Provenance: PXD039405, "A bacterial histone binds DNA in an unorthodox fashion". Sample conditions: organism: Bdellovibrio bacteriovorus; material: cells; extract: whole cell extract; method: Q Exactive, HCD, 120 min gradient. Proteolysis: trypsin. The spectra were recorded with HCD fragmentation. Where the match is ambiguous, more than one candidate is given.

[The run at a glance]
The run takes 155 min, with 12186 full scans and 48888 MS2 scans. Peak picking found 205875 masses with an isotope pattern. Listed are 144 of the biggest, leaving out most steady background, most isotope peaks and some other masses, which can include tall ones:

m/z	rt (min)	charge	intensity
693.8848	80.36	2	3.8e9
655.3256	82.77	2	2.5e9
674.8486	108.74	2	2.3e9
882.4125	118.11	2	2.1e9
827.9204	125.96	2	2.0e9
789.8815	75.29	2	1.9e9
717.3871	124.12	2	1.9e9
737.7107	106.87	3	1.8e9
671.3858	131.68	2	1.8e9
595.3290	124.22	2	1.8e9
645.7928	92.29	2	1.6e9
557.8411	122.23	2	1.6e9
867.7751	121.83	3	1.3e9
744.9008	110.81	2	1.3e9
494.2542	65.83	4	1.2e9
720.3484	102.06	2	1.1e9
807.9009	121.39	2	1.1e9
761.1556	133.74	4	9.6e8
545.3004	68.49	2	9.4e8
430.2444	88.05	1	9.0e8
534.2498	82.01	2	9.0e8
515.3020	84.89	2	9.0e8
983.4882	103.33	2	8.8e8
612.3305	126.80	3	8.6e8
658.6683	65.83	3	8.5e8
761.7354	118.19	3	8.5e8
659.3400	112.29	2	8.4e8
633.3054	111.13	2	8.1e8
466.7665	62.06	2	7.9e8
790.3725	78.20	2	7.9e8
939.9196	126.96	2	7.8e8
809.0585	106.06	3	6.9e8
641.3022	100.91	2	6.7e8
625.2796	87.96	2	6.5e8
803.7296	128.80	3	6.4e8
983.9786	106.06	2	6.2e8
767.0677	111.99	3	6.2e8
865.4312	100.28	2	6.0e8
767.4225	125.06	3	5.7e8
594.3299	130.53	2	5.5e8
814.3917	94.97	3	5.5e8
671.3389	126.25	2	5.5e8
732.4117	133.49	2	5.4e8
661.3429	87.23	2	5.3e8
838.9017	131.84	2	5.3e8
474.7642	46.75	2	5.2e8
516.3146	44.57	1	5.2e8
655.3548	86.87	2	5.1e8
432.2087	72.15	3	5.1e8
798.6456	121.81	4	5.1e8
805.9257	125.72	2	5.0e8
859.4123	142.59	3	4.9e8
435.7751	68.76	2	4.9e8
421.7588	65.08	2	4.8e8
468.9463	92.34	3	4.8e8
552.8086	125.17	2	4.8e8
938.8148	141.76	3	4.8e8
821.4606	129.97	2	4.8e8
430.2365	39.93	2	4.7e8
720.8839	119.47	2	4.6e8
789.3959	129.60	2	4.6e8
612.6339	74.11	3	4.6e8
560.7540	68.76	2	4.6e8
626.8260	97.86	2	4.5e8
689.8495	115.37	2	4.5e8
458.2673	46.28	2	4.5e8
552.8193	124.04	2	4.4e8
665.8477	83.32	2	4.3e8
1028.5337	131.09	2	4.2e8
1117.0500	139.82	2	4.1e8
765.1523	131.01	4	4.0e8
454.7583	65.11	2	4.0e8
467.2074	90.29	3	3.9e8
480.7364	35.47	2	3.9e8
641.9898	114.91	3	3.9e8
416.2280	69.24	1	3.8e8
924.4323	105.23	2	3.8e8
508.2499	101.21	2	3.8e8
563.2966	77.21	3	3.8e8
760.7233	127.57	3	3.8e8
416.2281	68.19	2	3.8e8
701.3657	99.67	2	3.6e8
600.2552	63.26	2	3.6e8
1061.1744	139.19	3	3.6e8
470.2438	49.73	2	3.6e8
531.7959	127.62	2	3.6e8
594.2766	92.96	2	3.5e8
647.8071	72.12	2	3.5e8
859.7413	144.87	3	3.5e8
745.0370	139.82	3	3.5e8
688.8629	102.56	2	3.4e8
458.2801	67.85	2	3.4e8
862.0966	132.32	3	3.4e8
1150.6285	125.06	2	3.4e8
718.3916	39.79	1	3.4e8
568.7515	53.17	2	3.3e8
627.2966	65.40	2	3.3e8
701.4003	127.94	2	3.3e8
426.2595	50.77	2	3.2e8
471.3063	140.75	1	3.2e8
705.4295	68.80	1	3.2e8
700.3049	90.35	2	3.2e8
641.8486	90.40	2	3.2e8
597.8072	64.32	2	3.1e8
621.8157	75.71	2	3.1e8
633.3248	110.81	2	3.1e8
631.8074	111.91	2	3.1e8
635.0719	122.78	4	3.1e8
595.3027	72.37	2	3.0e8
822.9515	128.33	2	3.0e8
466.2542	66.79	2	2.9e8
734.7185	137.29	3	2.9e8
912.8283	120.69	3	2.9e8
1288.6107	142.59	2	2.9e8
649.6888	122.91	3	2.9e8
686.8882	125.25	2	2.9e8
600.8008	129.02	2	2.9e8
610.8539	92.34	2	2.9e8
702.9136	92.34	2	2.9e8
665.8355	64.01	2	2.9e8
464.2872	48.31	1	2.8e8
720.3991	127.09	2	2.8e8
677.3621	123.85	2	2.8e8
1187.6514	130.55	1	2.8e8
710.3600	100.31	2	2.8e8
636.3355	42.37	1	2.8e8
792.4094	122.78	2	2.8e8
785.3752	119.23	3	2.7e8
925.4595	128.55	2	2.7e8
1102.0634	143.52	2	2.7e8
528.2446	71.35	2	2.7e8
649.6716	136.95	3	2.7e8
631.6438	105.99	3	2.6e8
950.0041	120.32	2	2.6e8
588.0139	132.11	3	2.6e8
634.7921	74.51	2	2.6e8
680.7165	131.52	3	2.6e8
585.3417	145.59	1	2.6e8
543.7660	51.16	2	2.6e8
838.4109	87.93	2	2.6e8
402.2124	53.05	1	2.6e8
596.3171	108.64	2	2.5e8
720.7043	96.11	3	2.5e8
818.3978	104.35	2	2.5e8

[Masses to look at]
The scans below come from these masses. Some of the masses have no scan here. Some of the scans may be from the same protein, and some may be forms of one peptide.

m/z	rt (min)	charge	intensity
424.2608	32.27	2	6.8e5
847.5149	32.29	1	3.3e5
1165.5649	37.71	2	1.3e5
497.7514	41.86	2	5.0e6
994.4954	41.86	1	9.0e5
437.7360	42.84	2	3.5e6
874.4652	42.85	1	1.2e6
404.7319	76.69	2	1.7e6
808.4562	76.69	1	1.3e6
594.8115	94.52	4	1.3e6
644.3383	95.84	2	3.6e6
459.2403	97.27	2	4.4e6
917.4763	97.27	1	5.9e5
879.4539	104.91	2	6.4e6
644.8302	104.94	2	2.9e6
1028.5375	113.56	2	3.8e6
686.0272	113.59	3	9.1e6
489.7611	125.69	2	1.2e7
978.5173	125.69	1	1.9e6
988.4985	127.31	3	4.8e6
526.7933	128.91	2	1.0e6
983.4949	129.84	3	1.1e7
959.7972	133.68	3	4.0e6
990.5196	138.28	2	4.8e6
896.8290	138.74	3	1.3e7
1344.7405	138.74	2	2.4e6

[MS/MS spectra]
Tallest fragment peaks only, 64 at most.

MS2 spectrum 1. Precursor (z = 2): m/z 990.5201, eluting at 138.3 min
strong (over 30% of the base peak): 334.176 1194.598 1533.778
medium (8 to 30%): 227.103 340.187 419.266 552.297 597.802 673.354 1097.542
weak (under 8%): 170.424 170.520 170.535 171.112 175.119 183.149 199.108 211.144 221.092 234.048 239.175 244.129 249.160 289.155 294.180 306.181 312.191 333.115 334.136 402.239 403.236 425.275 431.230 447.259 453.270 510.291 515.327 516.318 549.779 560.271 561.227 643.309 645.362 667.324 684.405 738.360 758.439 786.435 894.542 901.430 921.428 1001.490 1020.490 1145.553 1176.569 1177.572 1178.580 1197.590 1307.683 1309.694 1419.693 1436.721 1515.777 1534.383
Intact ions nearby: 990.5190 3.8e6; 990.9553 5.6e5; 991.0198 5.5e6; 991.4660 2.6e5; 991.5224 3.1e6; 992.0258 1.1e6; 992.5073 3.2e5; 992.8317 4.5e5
Interpreted peaks:
y10	1194.598
y13	1533.778
b3	334.176
int PE	227.103
y10²⁺	597.802
int LPE	340.187
y4	552.297
b6	673.354
y9	1097.542
a4	419.266
y11	1307.683
a6	645.362
y7	901.430
int LPEI	453.270
y10-NH3 M+1	1178.580
int PE-CO	199.108
y10-NH3	1177.572
b4	447.259
y12	1436.721
int LP	211.144
b7	786.435
y1	175.119
int PPVYAD	643.309
b2	171.112
int LP-CO	183.149
a3	306.181
y12-NH3	1419.693
y6	738.360
int GYLP	431.230
int PPV	294.180
y13-H2O	1515.777
y5	667.324
int GY	221.092
Candidates:
#1 IGYLPEIPPVYADMFVR, probability 99%
Protein: ATP-binding protein of ABC transporter (gldA, Q6MP43)

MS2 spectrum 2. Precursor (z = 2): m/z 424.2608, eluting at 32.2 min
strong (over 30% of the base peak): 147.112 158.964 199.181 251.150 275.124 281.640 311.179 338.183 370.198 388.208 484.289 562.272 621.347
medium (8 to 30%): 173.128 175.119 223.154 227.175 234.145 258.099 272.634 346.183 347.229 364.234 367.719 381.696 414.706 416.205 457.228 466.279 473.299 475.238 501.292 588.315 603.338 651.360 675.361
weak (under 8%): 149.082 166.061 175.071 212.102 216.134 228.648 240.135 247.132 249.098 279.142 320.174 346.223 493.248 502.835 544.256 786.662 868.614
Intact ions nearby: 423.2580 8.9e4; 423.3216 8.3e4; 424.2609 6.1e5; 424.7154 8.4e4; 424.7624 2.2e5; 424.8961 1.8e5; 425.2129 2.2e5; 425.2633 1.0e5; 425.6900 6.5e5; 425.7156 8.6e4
Interpreted peaks:
a2	199.181
y5	621.347
int HH	275.124
y4	484.289
y5²⁺	311.179
b4²⁺	251.150
int HLS	338.183
y1	147.112
int IHH	388.208
b3	364.234
y6²⁺	367.719
y3	347.229
b4	501.292
int HHLS	475.238
y2	234.145
y5-H2O	603.338
y4-H2O	466.279
a4	473.299
b2	227.175
b3-H2O	346.223
y2-H2O	216.134
int HLS-H2O	320.174
int HH-CO	247.132
Candidates:
#1 LIHHLSK, probability 99%
Protein: ATP-binding protein of ABC transporter (gldA, Q6MP43)

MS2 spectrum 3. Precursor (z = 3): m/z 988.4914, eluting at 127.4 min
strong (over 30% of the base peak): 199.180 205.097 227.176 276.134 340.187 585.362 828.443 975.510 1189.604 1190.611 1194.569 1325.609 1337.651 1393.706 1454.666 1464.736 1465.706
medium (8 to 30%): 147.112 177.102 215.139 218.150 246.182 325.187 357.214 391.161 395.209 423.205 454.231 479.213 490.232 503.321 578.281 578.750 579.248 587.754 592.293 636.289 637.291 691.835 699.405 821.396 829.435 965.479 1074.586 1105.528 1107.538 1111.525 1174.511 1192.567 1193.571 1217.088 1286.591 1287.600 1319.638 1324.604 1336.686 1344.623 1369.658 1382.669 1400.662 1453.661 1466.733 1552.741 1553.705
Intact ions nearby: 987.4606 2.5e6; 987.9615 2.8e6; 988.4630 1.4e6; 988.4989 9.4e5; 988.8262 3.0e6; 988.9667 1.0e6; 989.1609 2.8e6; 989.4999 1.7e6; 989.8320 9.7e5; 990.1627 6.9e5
Interpreted peaks:
a2	199.180
y8	975.510
y5	585.362
y12	1393.706
y13	1464.736
b2	227.176
y7	828.443
y10 M+1	1190.611
y10	1189.604
int PLE	340.187
y9	1074.586
y6	699.405
y21²⁺	1107.538
int FEN	391.161
y11	1336.686
b14-H2O	1382.669
y2	246.182
y11-NH3	1319.638
b14-H2O²⁺	691.835
b8-H2O	829.435
b16-H2O	1552.741
b14	1400.662
int VFEN	490.232
y1	147.112
int NPL	325.187
b25-NH3²⁺	1286.591
int ENPL	454.231
y3-H2O	357.214
int IT	215.139
Candidates:
#1 IITGFM[Oxidation]APSHGNASVAGFDVFENPLEVK, probability 99%
Protein: ATP-binding protein of ABC transporter (gldA, Q6MP43)
Further peaks fit a co-eluting peptide: GFAFVEMSTDDEAATAIAK, 2+, precursor 987.46. Ions: b2 205.097, y2 218.150, b3 276.134, b4 423.205, y5 503.321, y12 1192.567

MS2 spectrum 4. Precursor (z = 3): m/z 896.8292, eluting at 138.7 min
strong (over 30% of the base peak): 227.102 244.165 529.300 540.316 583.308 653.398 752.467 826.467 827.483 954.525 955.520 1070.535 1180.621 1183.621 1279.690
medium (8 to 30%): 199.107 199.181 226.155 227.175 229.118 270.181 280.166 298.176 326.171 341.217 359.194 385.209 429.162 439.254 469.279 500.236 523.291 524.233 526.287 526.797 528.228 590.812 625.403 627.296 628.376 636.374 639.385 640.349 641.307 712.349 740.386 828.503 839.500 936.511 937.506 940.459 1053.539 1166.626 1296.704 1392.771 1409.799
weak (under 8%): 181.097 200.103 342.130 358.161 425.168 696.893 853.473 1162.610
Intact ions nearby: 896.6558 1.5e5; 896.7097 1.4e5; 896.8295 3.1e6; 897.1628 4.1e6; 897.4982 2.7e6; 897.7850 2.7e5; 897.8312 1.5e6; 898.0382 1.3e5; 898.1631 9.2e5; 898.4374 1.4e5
Interpreted peaks:
b12	1180.621
y8	826.467
y10	1070.535
y2	244.165
y11-H2O²⁺	583.308
y11	1183.621
b10 M+1	955.520
b10	954.525
b7	653.398
b8	752.467
b13	1279.690
int PE	227.102
b6	540.316
y5	529.300
y12-NH3²⁺	640.349
y12	1296.704
int PEV	326.171
b14	1392.771
y3	359.194
int LI-CO	199.181
b10-NH3	937.506
int LI	227.175
int VGLD	385.209
b5	469.279
int SDPE	429.162
a7	625.403
b9	839.500
b10-H2O	936.511
y2-H2O	226.155
int EV	229.118
int PEVL	439.254
y13	1409.799
int PT	199.107
b4	341.217
b3	270.181
b7-NH3	636.374
int PTV	298.176
int PTV-H2O	280.166
b6-NH3	523.291
int AQ	200.103
int DPE	342.130
int PT-H2O	181.097
int LDE	358.161
b12-H2O	1162.610
Candidates:
#1 VGIAQAIVSDPEVLILDEPTVGLDPK, probability 99%
Protein: ATP-binding protein of ABC transporter (gldA, Q6MP43)

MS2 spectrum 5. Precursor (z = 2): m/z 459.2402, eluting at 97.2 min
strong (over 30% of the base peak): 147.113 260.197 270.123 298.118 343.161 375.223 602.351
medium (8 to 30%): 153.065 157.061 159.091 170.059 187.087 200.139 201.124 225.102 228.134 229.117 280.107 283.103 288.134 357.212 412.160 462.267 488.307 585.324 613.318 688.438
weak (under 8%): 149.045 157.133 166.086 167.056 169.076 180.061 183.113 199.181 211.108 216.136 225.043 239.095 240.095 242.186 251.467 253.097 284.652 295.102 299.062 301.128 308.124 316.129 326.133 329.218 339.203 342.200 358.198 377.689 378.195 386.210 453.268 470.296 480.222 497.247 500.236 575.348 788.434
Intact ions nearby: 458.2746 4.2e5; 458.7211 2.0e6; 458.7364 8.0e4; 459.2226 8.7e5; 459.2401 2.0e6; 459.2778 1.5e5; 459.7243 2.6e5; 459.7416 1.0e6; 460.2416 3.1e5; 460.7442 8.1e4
Interpreted peaks:
y2	260.197
y3	375.223
y5	602.351
y1	147.113
b2-H2O	298.118
int NID	343.161
b3-H2O	412.160
y5-NH3	585.324
y4	488.307
int ID-CO	201.124
int NI	228.134
int NI-CO	200.139
a2	288.134
Imm-W	159.091
int ID	229.117
y3-H2O	357.212
y6	788.434
y2-H2O	242.186
y3-NH3	358.198
y4-H2O	470.296
int IDL	342.200
y6-NH3²⁺	386.210
int WN	301.128
b2	316.129
Candidates:
#1 EWNIDLK, probability 99%
Protein: ATP-binding protein of ABC transporter (gldA, Q6MP43)

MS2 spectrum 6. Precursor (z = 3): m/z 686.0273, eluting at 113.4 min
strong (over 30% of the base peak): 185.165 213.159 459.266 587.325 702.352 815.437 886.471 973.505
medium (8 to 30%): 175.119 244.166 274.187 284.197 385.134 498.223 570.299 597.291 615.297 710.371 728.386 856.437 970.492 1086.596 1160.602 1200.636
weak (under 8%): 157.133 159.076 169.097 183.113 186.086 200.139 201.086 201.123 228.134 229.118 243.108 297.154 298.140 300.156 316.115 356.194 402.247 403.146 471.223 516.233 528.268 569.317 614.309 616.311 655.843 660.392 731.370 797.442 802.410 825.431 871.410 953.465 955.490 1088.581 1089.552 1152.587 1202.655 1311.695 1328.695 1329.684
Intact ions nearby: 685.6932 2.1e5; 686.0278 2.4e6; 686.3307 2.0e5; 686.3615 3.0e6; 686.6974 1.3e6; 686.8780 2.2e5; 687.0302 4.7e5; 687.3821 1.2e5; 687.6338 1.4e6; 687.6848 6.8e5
Interpreted peaks:
y9	973.505
y5	587.325
y6	702.352
a2	185.165
y7	815.437
y8	886.471
b2	213.159
y4	459.266
b6	615.297
b9	970.492
y1	175.119
y10	1086.596
b6-H2O	597.291
y5-NH3	570.299
y11	1200.636
b8	856.437
b3	284.197
b7-H2O	710.371
y2	274.187
b7	728.386
b9-NH3	953.465
int QN	243.108
int IQN	356.194
int SI-H2O	183.113
int AE	201.086
y9-H2O	955.490
int SI	201.123
int AEDS	403.146
int SA	159.076
int NL	228.134
b5	528.268
int QG	186.086
y12	1328.695
int NL-CO	200.139
y3	402.247
y12-H2O²⁺	655.843
int VAE	300.156
int AED	316.115
b11-H2O	1152.587
int LD	229.118
Candidates:
#1 IVAEDSIQNLSALDQGQVR, probability 99%
Protein: ATP-binding protein of ABC transporter (gldA, Q6MP43)

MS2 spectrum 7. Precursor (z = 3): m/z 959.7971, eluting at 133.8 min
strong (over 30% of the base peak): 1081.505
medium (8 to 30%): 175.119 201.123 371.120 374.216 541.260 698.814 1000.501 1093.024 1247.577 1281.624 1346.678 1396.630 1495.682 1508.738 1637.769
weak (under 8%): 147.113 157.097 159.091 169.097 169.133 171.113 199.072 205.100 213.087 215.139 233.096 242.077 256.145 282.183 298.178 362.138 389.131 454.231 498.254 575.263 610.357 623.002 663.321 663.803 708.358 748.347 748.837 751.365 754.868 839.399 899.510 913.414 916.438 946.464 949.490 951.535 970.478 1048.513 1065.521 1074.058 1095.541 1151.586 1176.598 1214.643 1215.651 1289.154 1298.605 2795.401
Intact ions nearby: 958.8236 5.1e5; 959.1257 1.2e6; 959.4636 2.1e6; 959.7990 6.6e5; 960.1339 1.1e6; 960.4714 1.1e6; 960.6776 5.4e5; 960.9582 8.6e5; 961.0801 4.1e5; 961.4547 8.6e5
Interpreted peaks: none made
Candidates: no confident match

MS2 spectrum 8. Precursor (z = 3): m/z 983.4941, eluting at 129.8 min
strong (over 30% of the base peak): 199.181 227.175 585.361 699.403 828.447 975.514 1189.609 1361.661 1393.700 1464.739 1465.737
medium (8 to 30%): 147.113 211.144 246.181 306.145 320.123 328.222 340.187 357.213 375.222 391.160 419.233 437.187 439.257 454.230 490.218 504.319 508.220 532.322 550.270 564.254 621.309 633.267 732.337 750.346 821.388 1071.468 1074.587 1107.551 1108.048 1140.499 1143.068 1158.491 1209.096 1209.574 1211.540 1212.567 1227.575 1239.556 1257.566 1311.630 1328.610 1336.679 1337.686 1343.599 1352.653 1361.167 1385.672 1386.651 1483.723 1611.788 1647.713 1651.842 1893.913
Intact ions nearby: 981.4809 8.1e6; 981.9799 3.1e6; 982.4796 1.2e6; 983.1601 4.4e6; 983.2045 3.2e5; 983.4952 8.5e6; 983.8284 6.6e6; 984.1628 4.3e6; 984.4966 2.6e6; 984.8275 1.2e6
Interpreted peaks:
a2	199.181
y5	585.361
y8	975.514
b2	227.175
y12	1393.700
y6	699.403
y10	1189.609
b15-H2O	1465.737
y13	1464.739
y7	828.447
y9	1074.587
int PLE	340.187
y21²⁺ M+1	1108.048
int FEN	391.160
int TGF	306.145
y2	246.181
y21²⁺	1107.551
y3-H2O	357.213
int PSHGNA	564.254
y11 M+1	1337.686
y1	147.113
y3	375.222
b3	328.222
int ENPL	454.230
int GFD	320.123
int PLEV	439.257
int PL	211.144
y11	1336.679
int TGFM	437.187
y22²⁺	1143.068
b12-NH3	1209.574
b17	1611.788
Candidates:
#1 IITGFMAPSHGNASVAGFDVFENPLEVK at M+1, probability 98%
Protein: ATP-binding protein of ABC transporter (gldA, Q6MP43)

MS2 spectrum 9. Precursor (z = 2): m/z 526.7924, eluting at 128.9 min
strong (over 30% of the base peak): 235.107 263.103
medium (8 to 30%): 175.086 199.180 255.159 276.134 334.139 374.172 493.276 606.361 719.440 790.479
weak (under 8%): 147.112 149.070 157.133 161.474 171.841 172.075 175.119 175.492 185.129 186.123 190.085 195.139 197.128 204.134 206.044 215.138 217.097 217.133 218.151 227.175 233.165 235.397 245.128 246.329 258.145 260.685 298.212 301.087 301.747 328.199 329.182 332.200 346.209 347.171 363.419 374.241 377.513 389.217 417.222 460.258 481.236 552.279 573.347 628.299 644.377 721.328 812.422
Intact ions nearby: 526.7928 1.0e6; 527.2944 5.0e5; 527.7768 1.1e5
Interpreted peaks:
a2	235.107
b2	263.103
y5	606.361
y4	493.276
y7	790.479
b3	334.139
y6	719.440
int FQ	276.134
int LL-CO	199.180
y2	218.151
y1	147.112
y3-H2O	328.199
y3-NH3	329.182
int ALL	298.212
int LL	227.175
int AL	185.129
y3	346.209
int LFQA	460.258
int LLF	374.241
int AL-CO	157.133
int LFQ	389.217
int FQA	347.171
Candidates:
#1 DFALLFQAK, probability 99%
Protein: Two component response regulator (Bd0429, Q6MQN2)

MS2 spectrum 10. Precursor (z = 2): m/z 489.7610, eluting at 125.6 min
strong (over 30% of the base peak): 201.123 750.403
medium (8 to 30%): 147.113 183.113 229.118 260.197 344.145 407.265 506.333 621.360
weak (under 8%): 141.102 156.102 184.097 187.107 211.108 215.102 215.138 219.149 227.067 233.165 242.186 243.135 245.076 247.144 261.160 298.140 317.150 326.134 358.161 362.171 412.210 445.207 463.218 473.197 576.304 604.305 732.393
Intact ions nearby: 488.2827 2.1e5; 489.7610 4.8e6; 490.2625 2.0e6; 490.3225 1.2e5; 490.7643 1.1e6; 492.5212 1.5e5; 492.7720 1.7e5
Interpreted peaks:
a2	201.123
y6	750.403
int EDV	344.145
y2	260.197
y5	621.360
y3	407.265
b2	229.118
y1	147.113
y4	506.333
y6-H2O	732.393
int ED	245.076
int DVF	362.171
int DV	215.102
int EDV-H2O	326.134
int FL-CO	233.165
int VF	247.144
y2-H2O	242.186
int DV-CO	187.107
b3	358.161
int ED-H2O	227.067
int FL	261.160
b2-H2O	211.108
int LE-CO	215.138
int LE	243.135
int VF-CO	219.149
Candidates:
#1 DLEDVFLK, probability 99%
Protein: ATP-binding protein of ABC transporter (gldA, Q6MP43)

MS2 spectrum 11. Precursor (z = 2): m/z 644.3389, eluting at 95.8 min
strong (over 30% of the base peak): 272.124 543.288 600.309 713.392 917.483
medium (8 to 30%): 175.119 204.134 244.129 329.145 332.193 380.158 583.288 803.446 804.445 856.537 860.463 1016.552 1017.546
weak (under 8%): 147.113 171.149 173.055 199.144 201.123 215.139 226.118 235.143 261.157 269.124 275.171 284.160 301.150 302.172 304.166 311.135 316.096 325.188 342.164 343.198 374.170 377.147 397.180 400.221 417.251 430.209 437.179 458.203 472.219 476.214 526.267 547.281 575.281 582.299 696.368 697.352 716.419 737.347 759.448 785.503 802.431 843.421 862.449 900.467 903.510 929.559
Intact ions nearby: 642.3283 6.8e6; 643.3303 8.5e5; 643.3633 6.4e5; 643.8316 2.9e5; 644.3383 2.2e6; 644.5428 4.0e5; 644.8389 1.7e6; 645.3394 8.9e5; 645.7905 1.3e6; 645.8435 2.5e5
Interpreted peaks:
y7	600.309
y10	917.483
b3	272.124
y8	713.392
y6	543.288
y9	860.463
y4	332.193
a3	244.129
y11	1016.552
y2	204.134
y7-NH3	583.288
int VGF	304.166
b2	173.055
int VV-CO	171.149
y1	147.113
y3	275.171
int GPN	269.124
int PNGAG	397.180
y8-NH3	696.368
b6	575.281
int VGFL	417.251
int FL	261.157
int VV	199.144
Candidates:
#1 GDVVGFLGPNGAGK, probability 99%
Protein: ATP-binding protein of ABC transporter (gldA, Q6MP43)

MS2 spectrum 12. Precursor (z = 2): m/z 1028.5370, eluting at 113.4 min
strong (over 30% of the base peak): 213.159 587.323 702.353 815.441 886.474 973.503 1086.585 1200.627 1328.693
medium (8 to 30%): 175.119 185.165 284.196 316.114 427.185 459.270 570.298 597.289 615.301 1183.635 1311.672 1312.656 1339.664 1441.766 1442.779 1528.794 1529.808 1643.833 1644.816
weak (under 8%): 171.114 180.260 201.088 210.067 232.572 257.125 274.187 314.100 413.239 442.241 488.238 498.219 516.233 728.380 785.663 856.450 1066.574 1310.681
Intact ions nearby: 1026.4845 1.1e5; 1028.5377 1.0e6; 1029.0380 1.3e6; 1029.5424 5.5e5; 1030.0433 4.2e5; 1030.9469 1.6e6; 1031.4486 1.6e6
Same neutral mass as scan 6, in a different charge state and at about the same time. Recurring here: scan 6's y5, y6, y7, y8, y9, y10, y11 and y12.
Interpreted peaks:
y9	973.503
y11	1200.627
y12	1328.693
y5	587.323
y10	1086.585
y6	702.353
y8	886.474
b2	213.159
y7	815.441
y12-NH3	1311.672
y15	1643.833
y13 M+1	1442.779
y14 M+1	1529.808
a2	185.165
y13	1441.766
y1	175.119
b6-H2O	597.289
y14	1528.794
y5-NH3	570.298
y4	459.270
int AED	316.114
b6	615.301
b3	284.196
y12-H2O	1310.681
y4-NH3	442.241
b4	413.239
b8	856.450
int AE	201.088
b7	728.380
y2	274.187
int VA	171.114
Candidates:
#1 IVAEDSIQNLSALDQGQVR, probability 99%
Protein: ATP-binding protein of ABC transporter (gldA, Q6MP43)

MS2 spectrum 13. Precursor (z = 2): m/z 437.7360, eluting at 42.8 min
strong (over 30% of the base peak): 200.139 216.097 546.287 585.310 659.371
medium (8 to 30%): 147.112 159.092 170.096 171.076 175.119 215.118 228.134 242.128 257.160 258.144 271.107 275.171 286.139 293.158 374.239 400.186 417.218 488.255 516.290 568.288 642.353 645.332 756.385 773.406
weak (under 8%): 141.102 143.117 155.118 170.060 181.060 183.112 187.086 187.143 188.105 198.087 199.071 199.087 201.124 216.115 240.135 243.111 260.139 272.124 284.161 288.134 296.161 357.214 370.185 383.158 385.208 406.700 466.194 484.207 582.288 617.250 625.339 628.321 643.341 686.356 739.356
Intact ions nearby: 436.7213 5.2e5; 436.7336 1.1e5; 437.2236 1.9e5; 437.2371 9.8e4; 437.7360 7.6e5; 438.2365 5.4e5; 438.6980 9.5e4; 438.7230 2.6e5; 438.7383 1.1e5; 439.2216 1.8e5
Interpreted peaks:
y5	546.287
b2	216.097
y6	659.371
y2-NH3	258.144
y3	374.239
y7-NH3	756.385
y1	147.112
y2	275.171
y2-H2O	257.160
int LGD	286.139
y7	773.406
b2-H2O	198.087
y3-NH3	357.214
b2-NH3	199.071
a2	188.105
b5-NH3	484.207
int GDV	272.124
b6-H2O	582.288
int LGDV	385.208
Candidates:
#1 TNLGDVQK, probability 99%
Protein: ATP-binding protein of ABC transporter (gldA, Q6MP43)
Further peaks fit a co-eluting peptide: WTPANQR, 2+, precursor 436.72. Ions: y1 175.119, b2 288.134, y3 417.218, y4 488.255, y5 585.310, y6 686.356

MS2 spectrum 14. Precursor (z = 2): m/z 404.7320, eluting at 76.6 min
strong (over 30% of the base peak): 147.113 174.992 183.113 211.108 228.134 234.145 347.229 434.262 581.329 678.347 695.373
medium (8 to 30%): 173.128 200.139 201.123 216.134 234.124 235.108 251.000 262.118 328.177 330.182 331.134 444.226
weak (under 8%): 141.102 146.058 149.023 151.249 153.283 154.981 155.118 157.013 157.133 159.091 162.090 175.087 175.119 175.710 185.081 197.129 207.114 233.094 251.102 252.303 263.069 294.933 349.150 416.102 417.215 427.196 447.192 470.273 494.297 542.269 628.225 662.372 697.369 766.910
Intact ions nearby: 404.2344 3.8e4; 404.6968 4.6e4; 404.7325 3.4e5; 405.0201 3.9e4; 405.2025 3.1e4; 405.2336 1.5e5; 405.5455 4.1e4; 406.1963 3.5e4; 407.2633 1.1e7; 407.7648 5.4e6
Interpreted peaks:
y2	234.145
y6	695.373
y5	581.329
y6-NH3	678.347
y4	434.262
int SI-H2O	183.113
y3	347.229
y1	147.113
b2	228.134
b2-NH3	211.108
int NF	262.118
int SI-CO	173.128
int FS	235.108
y2-H2O	216.134
int SI	201.123
a2	200.139
int NF-CO	234.124
b4-H2O	444.226
int NFS	349.150
int FS-CO	207.114
Candidates:
#1 LNFSISK, probability 99%
Protein: ATP-binding protein of ABC transporter (gldA, Q6MP43)

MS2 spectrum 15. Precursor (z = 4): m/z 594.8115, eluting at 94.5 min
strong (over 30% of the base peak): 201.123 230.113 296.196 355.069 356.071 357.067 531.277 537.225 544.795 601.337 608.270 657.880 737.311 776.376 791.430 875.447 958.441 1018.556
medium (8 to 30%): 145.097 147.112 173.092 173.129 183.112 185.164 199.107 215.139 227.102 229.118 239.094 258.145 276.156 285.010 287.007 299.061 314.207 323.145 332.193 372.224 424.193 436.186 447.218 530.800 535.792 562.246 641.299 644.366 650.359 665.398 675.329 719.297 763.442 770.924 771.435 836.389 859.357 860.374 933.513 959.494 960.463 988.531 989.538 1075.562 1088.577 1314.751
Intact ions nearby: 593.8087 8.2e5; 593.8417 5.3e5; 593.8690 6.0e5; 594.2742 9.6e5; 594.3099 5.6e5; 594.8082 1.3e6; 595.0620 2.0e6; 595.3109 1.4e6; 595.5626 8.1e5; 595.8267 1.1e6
Interpreted peaks:
y5	608.270
y6	737.311
b11²⁺	601.337
b10²⁺	544.795
y4	537.225
b12²⁺	657.880
y3	436.186
y6-H2O	719.297
b14²⁺	770.924
y1	147.112
b12	1314.751
b10-H2O²⁺	535.792
y2	276.156
b4	424.193
b6	650.359
y2-H2O	258.145
b10	1088.577
y7	836.389
b9-H2O	933.513
b7	763.442
b3	323.145
Candidates:
#1 GQHTIILSTHILPEVEATC[Carbamidomethyl]EK, probability 99%
Protein: ATP-binding protein of ABC transporter (gldA, Q6MP43)
Further peaks fit a co-eluting peptide: ISLVTLDDQGK, 2+, precursor 594.83. Ions: b2 201.123, b3 314.207, y3 332.193, y4 447.218, y5 562.246, y6 675.329, y7 776.376, y8 875.447, y9 988.531, y10 1075.562

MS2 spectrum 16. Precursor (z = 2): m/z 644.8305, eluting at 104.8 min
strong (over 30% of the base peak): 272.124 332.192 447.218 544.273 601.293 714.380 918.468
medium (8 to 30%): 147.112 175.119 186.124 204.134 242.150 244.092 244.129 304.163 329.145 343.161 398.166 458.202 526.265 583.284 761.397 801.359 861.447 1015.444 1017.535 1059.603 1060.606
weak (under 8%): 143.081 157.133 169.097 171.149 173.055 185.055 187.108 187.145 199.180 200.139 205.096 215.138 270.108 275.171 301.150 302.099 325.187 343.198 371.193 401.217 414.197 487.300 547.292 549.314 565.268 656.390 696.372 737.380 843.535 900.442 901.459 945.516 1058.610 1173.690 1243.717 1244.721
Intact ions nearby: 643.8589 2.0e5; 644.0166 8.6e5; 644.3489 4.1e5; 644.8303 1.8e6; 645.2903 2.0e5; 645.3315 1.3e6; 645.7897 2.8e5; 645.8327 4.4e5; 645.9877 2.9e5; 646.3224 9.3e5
Against scan 11, this peptide measures about 0.98 Da heavier. Recurring here: that scan's b2, b3, y1, y2, y3 and y4. Shifted by that mass: scan 11's y6 to 544.273, y7 to 601.293, y8 to 714.380, y9 to 861.447, y10 to 918.468.
Interpreted peaks:
y7	601.293
b3	272.124
y10	918.468
y6	544.273
y8	714.380
y4	332.192
y5	447.218
y2-H2O	186.124
y11	1017.535
y9	861.447
a3	244.129
y2	204.134
y1	147.112
int N[Deamidated]GA	244.092
int VGF	304.163
int PN[Deamidated]GAG	398.166
y7²⁺	301.150
y3	275.171
int GPN[Deamidated]	270.108
a4	343.198
int GF	205.096
y2-NH3	187.108
b2	173.055
b4	371.193
Candidates:
#1 GDVVGFLGPN[Deamidated]GAGK, probability 99%
Protein: ATP-binding protein of ABC transporter (gldA, Q6MP43)

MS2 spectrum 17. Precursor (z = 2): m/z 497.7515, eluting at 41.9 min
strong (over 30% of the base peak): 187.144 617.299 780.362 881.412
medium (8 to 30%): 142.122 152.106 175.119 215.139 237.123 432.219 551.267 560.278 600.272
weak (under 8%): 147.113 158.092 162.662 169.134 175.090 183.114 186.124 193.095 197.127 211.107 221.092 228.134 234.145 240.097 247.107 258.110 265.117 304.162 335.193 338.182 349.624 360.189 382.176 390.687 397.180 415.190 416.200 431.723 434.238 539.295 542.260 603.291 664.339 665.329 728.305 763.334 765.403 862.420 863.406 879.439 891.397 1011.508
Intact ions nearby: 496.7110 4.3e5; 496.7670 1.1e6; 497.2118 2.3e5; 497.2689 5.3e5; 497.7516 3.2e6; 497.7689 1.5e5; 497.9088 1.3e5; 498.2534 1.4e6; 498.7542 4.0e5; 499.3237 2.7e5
Interpreted peaks:
y6	780.362
y5	617.299
y7	881.412
a2	187.144
int TY-CO	237.123
y1	175.119
y4	560.278
b2	215.139
y3	432.219
y5-NH3	600.272
y6²⁺	390.687
b2-H2O	197.127
int YG	221.092
y6-NH3	763.334
y7-H2O	863.406
b3-H2O	360.189
y2	304.162
y3-NH3	415.190
int TY	265.117
y1-NH3	158.092
int QE-H2O	240.097
int TY-H2O	247.107
y6-NH3²⁺	382.176
int QE	258.110
int YG-CO	193.095
Candidates:
#1 LTYGQQER, probability 99%
Protein: ATP-binding protein of ABC transporter (gldA, Q6MP43)

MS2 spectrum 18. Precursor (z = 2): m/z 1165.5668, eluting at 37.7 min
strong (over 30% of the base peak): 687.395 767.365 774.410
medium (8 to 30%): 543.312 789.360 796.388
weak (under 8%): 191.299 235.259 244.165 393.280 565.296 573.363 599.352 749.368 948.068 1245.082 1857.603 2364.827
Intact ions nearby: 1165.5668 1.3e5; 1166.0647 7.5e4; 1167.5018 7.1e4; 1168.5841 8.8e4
Interpreted peaks: none made
Candidates: none found

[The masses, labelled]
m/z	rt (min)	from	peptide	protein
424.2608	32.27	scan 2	LIHHLSK	gldA
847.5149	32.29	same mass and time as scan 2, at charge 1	LIHHLSK	gldA
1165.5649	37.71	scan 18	unknown	-
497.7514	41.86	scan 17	LTYGQQER	gldA
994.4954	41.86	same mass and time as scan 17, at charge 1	LTYGQQER	gldA
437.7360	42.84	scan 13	TNLGDVQK	gldA
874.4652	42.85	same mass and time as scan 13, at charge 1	TNLGDVQK	gldA
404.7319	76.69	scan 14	LNFSISK	gldA
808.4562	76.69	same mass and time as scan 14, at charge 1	LNFSISK	gldA
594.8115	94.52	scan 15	GQHTIILSTHILPEVEATC[Carbamidomethyl]EK	gldA
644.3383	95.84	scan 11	GDVVGFLGPNGAGK	gldA
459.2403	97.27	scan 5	EWNIDLK	gldA
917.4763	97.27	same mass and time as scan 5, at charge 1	EWNIDLK	gldA
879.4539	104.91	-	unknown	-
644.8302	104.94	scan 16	GDVVGFLGPN[Deamidated]GAGK	gldA
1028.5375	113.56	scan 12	IVAEDSIQNLSALDQGQVR	gldA
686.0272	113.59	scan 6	IVAEDSIQNLSALDQGQVR	gldA
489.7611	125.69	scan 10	DLEDVFLK	gldA
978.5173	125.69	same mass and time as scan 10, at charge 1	DLEDVFLK	gldA
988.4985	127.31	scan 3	IITGFM[Oxidation]APSHGNASVAGFDVFENPLEVK	gldA
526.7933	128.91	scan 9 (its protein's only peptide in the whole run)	DFALLFQAK	Two component response regulator (Q6MQN2) (rests on one peptide)
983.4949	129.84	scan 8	IITGFMAPSHGNASVAGFDVFENPLEVK at M+1	gldA
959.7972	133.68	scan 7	unknown	-
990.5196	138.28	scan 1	IGYLPEIPPVYADMFVR	gldA
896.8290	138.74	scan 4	VGIAQAIVSDPEVLILDEPTVGLDPK	gldA
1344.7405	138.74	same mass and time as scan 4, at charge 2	VGIAQAIVSDPEVLILDEPTVGLDPK	gldA

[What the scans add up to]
- Scans 1, 2, 3, 4, 5, 6, 8, 10, 11, 12, 13, 14, 15, 16 and 17: 12 peptides of ATP-binding protein of ABC transporter (gldA, Q6MP43). These scans cover residues 20-40, 46-73, 76-92, 120-127, 129-135, 141-166, 180-200, 209-227, 260-266 and 295-310 of its 314 residues.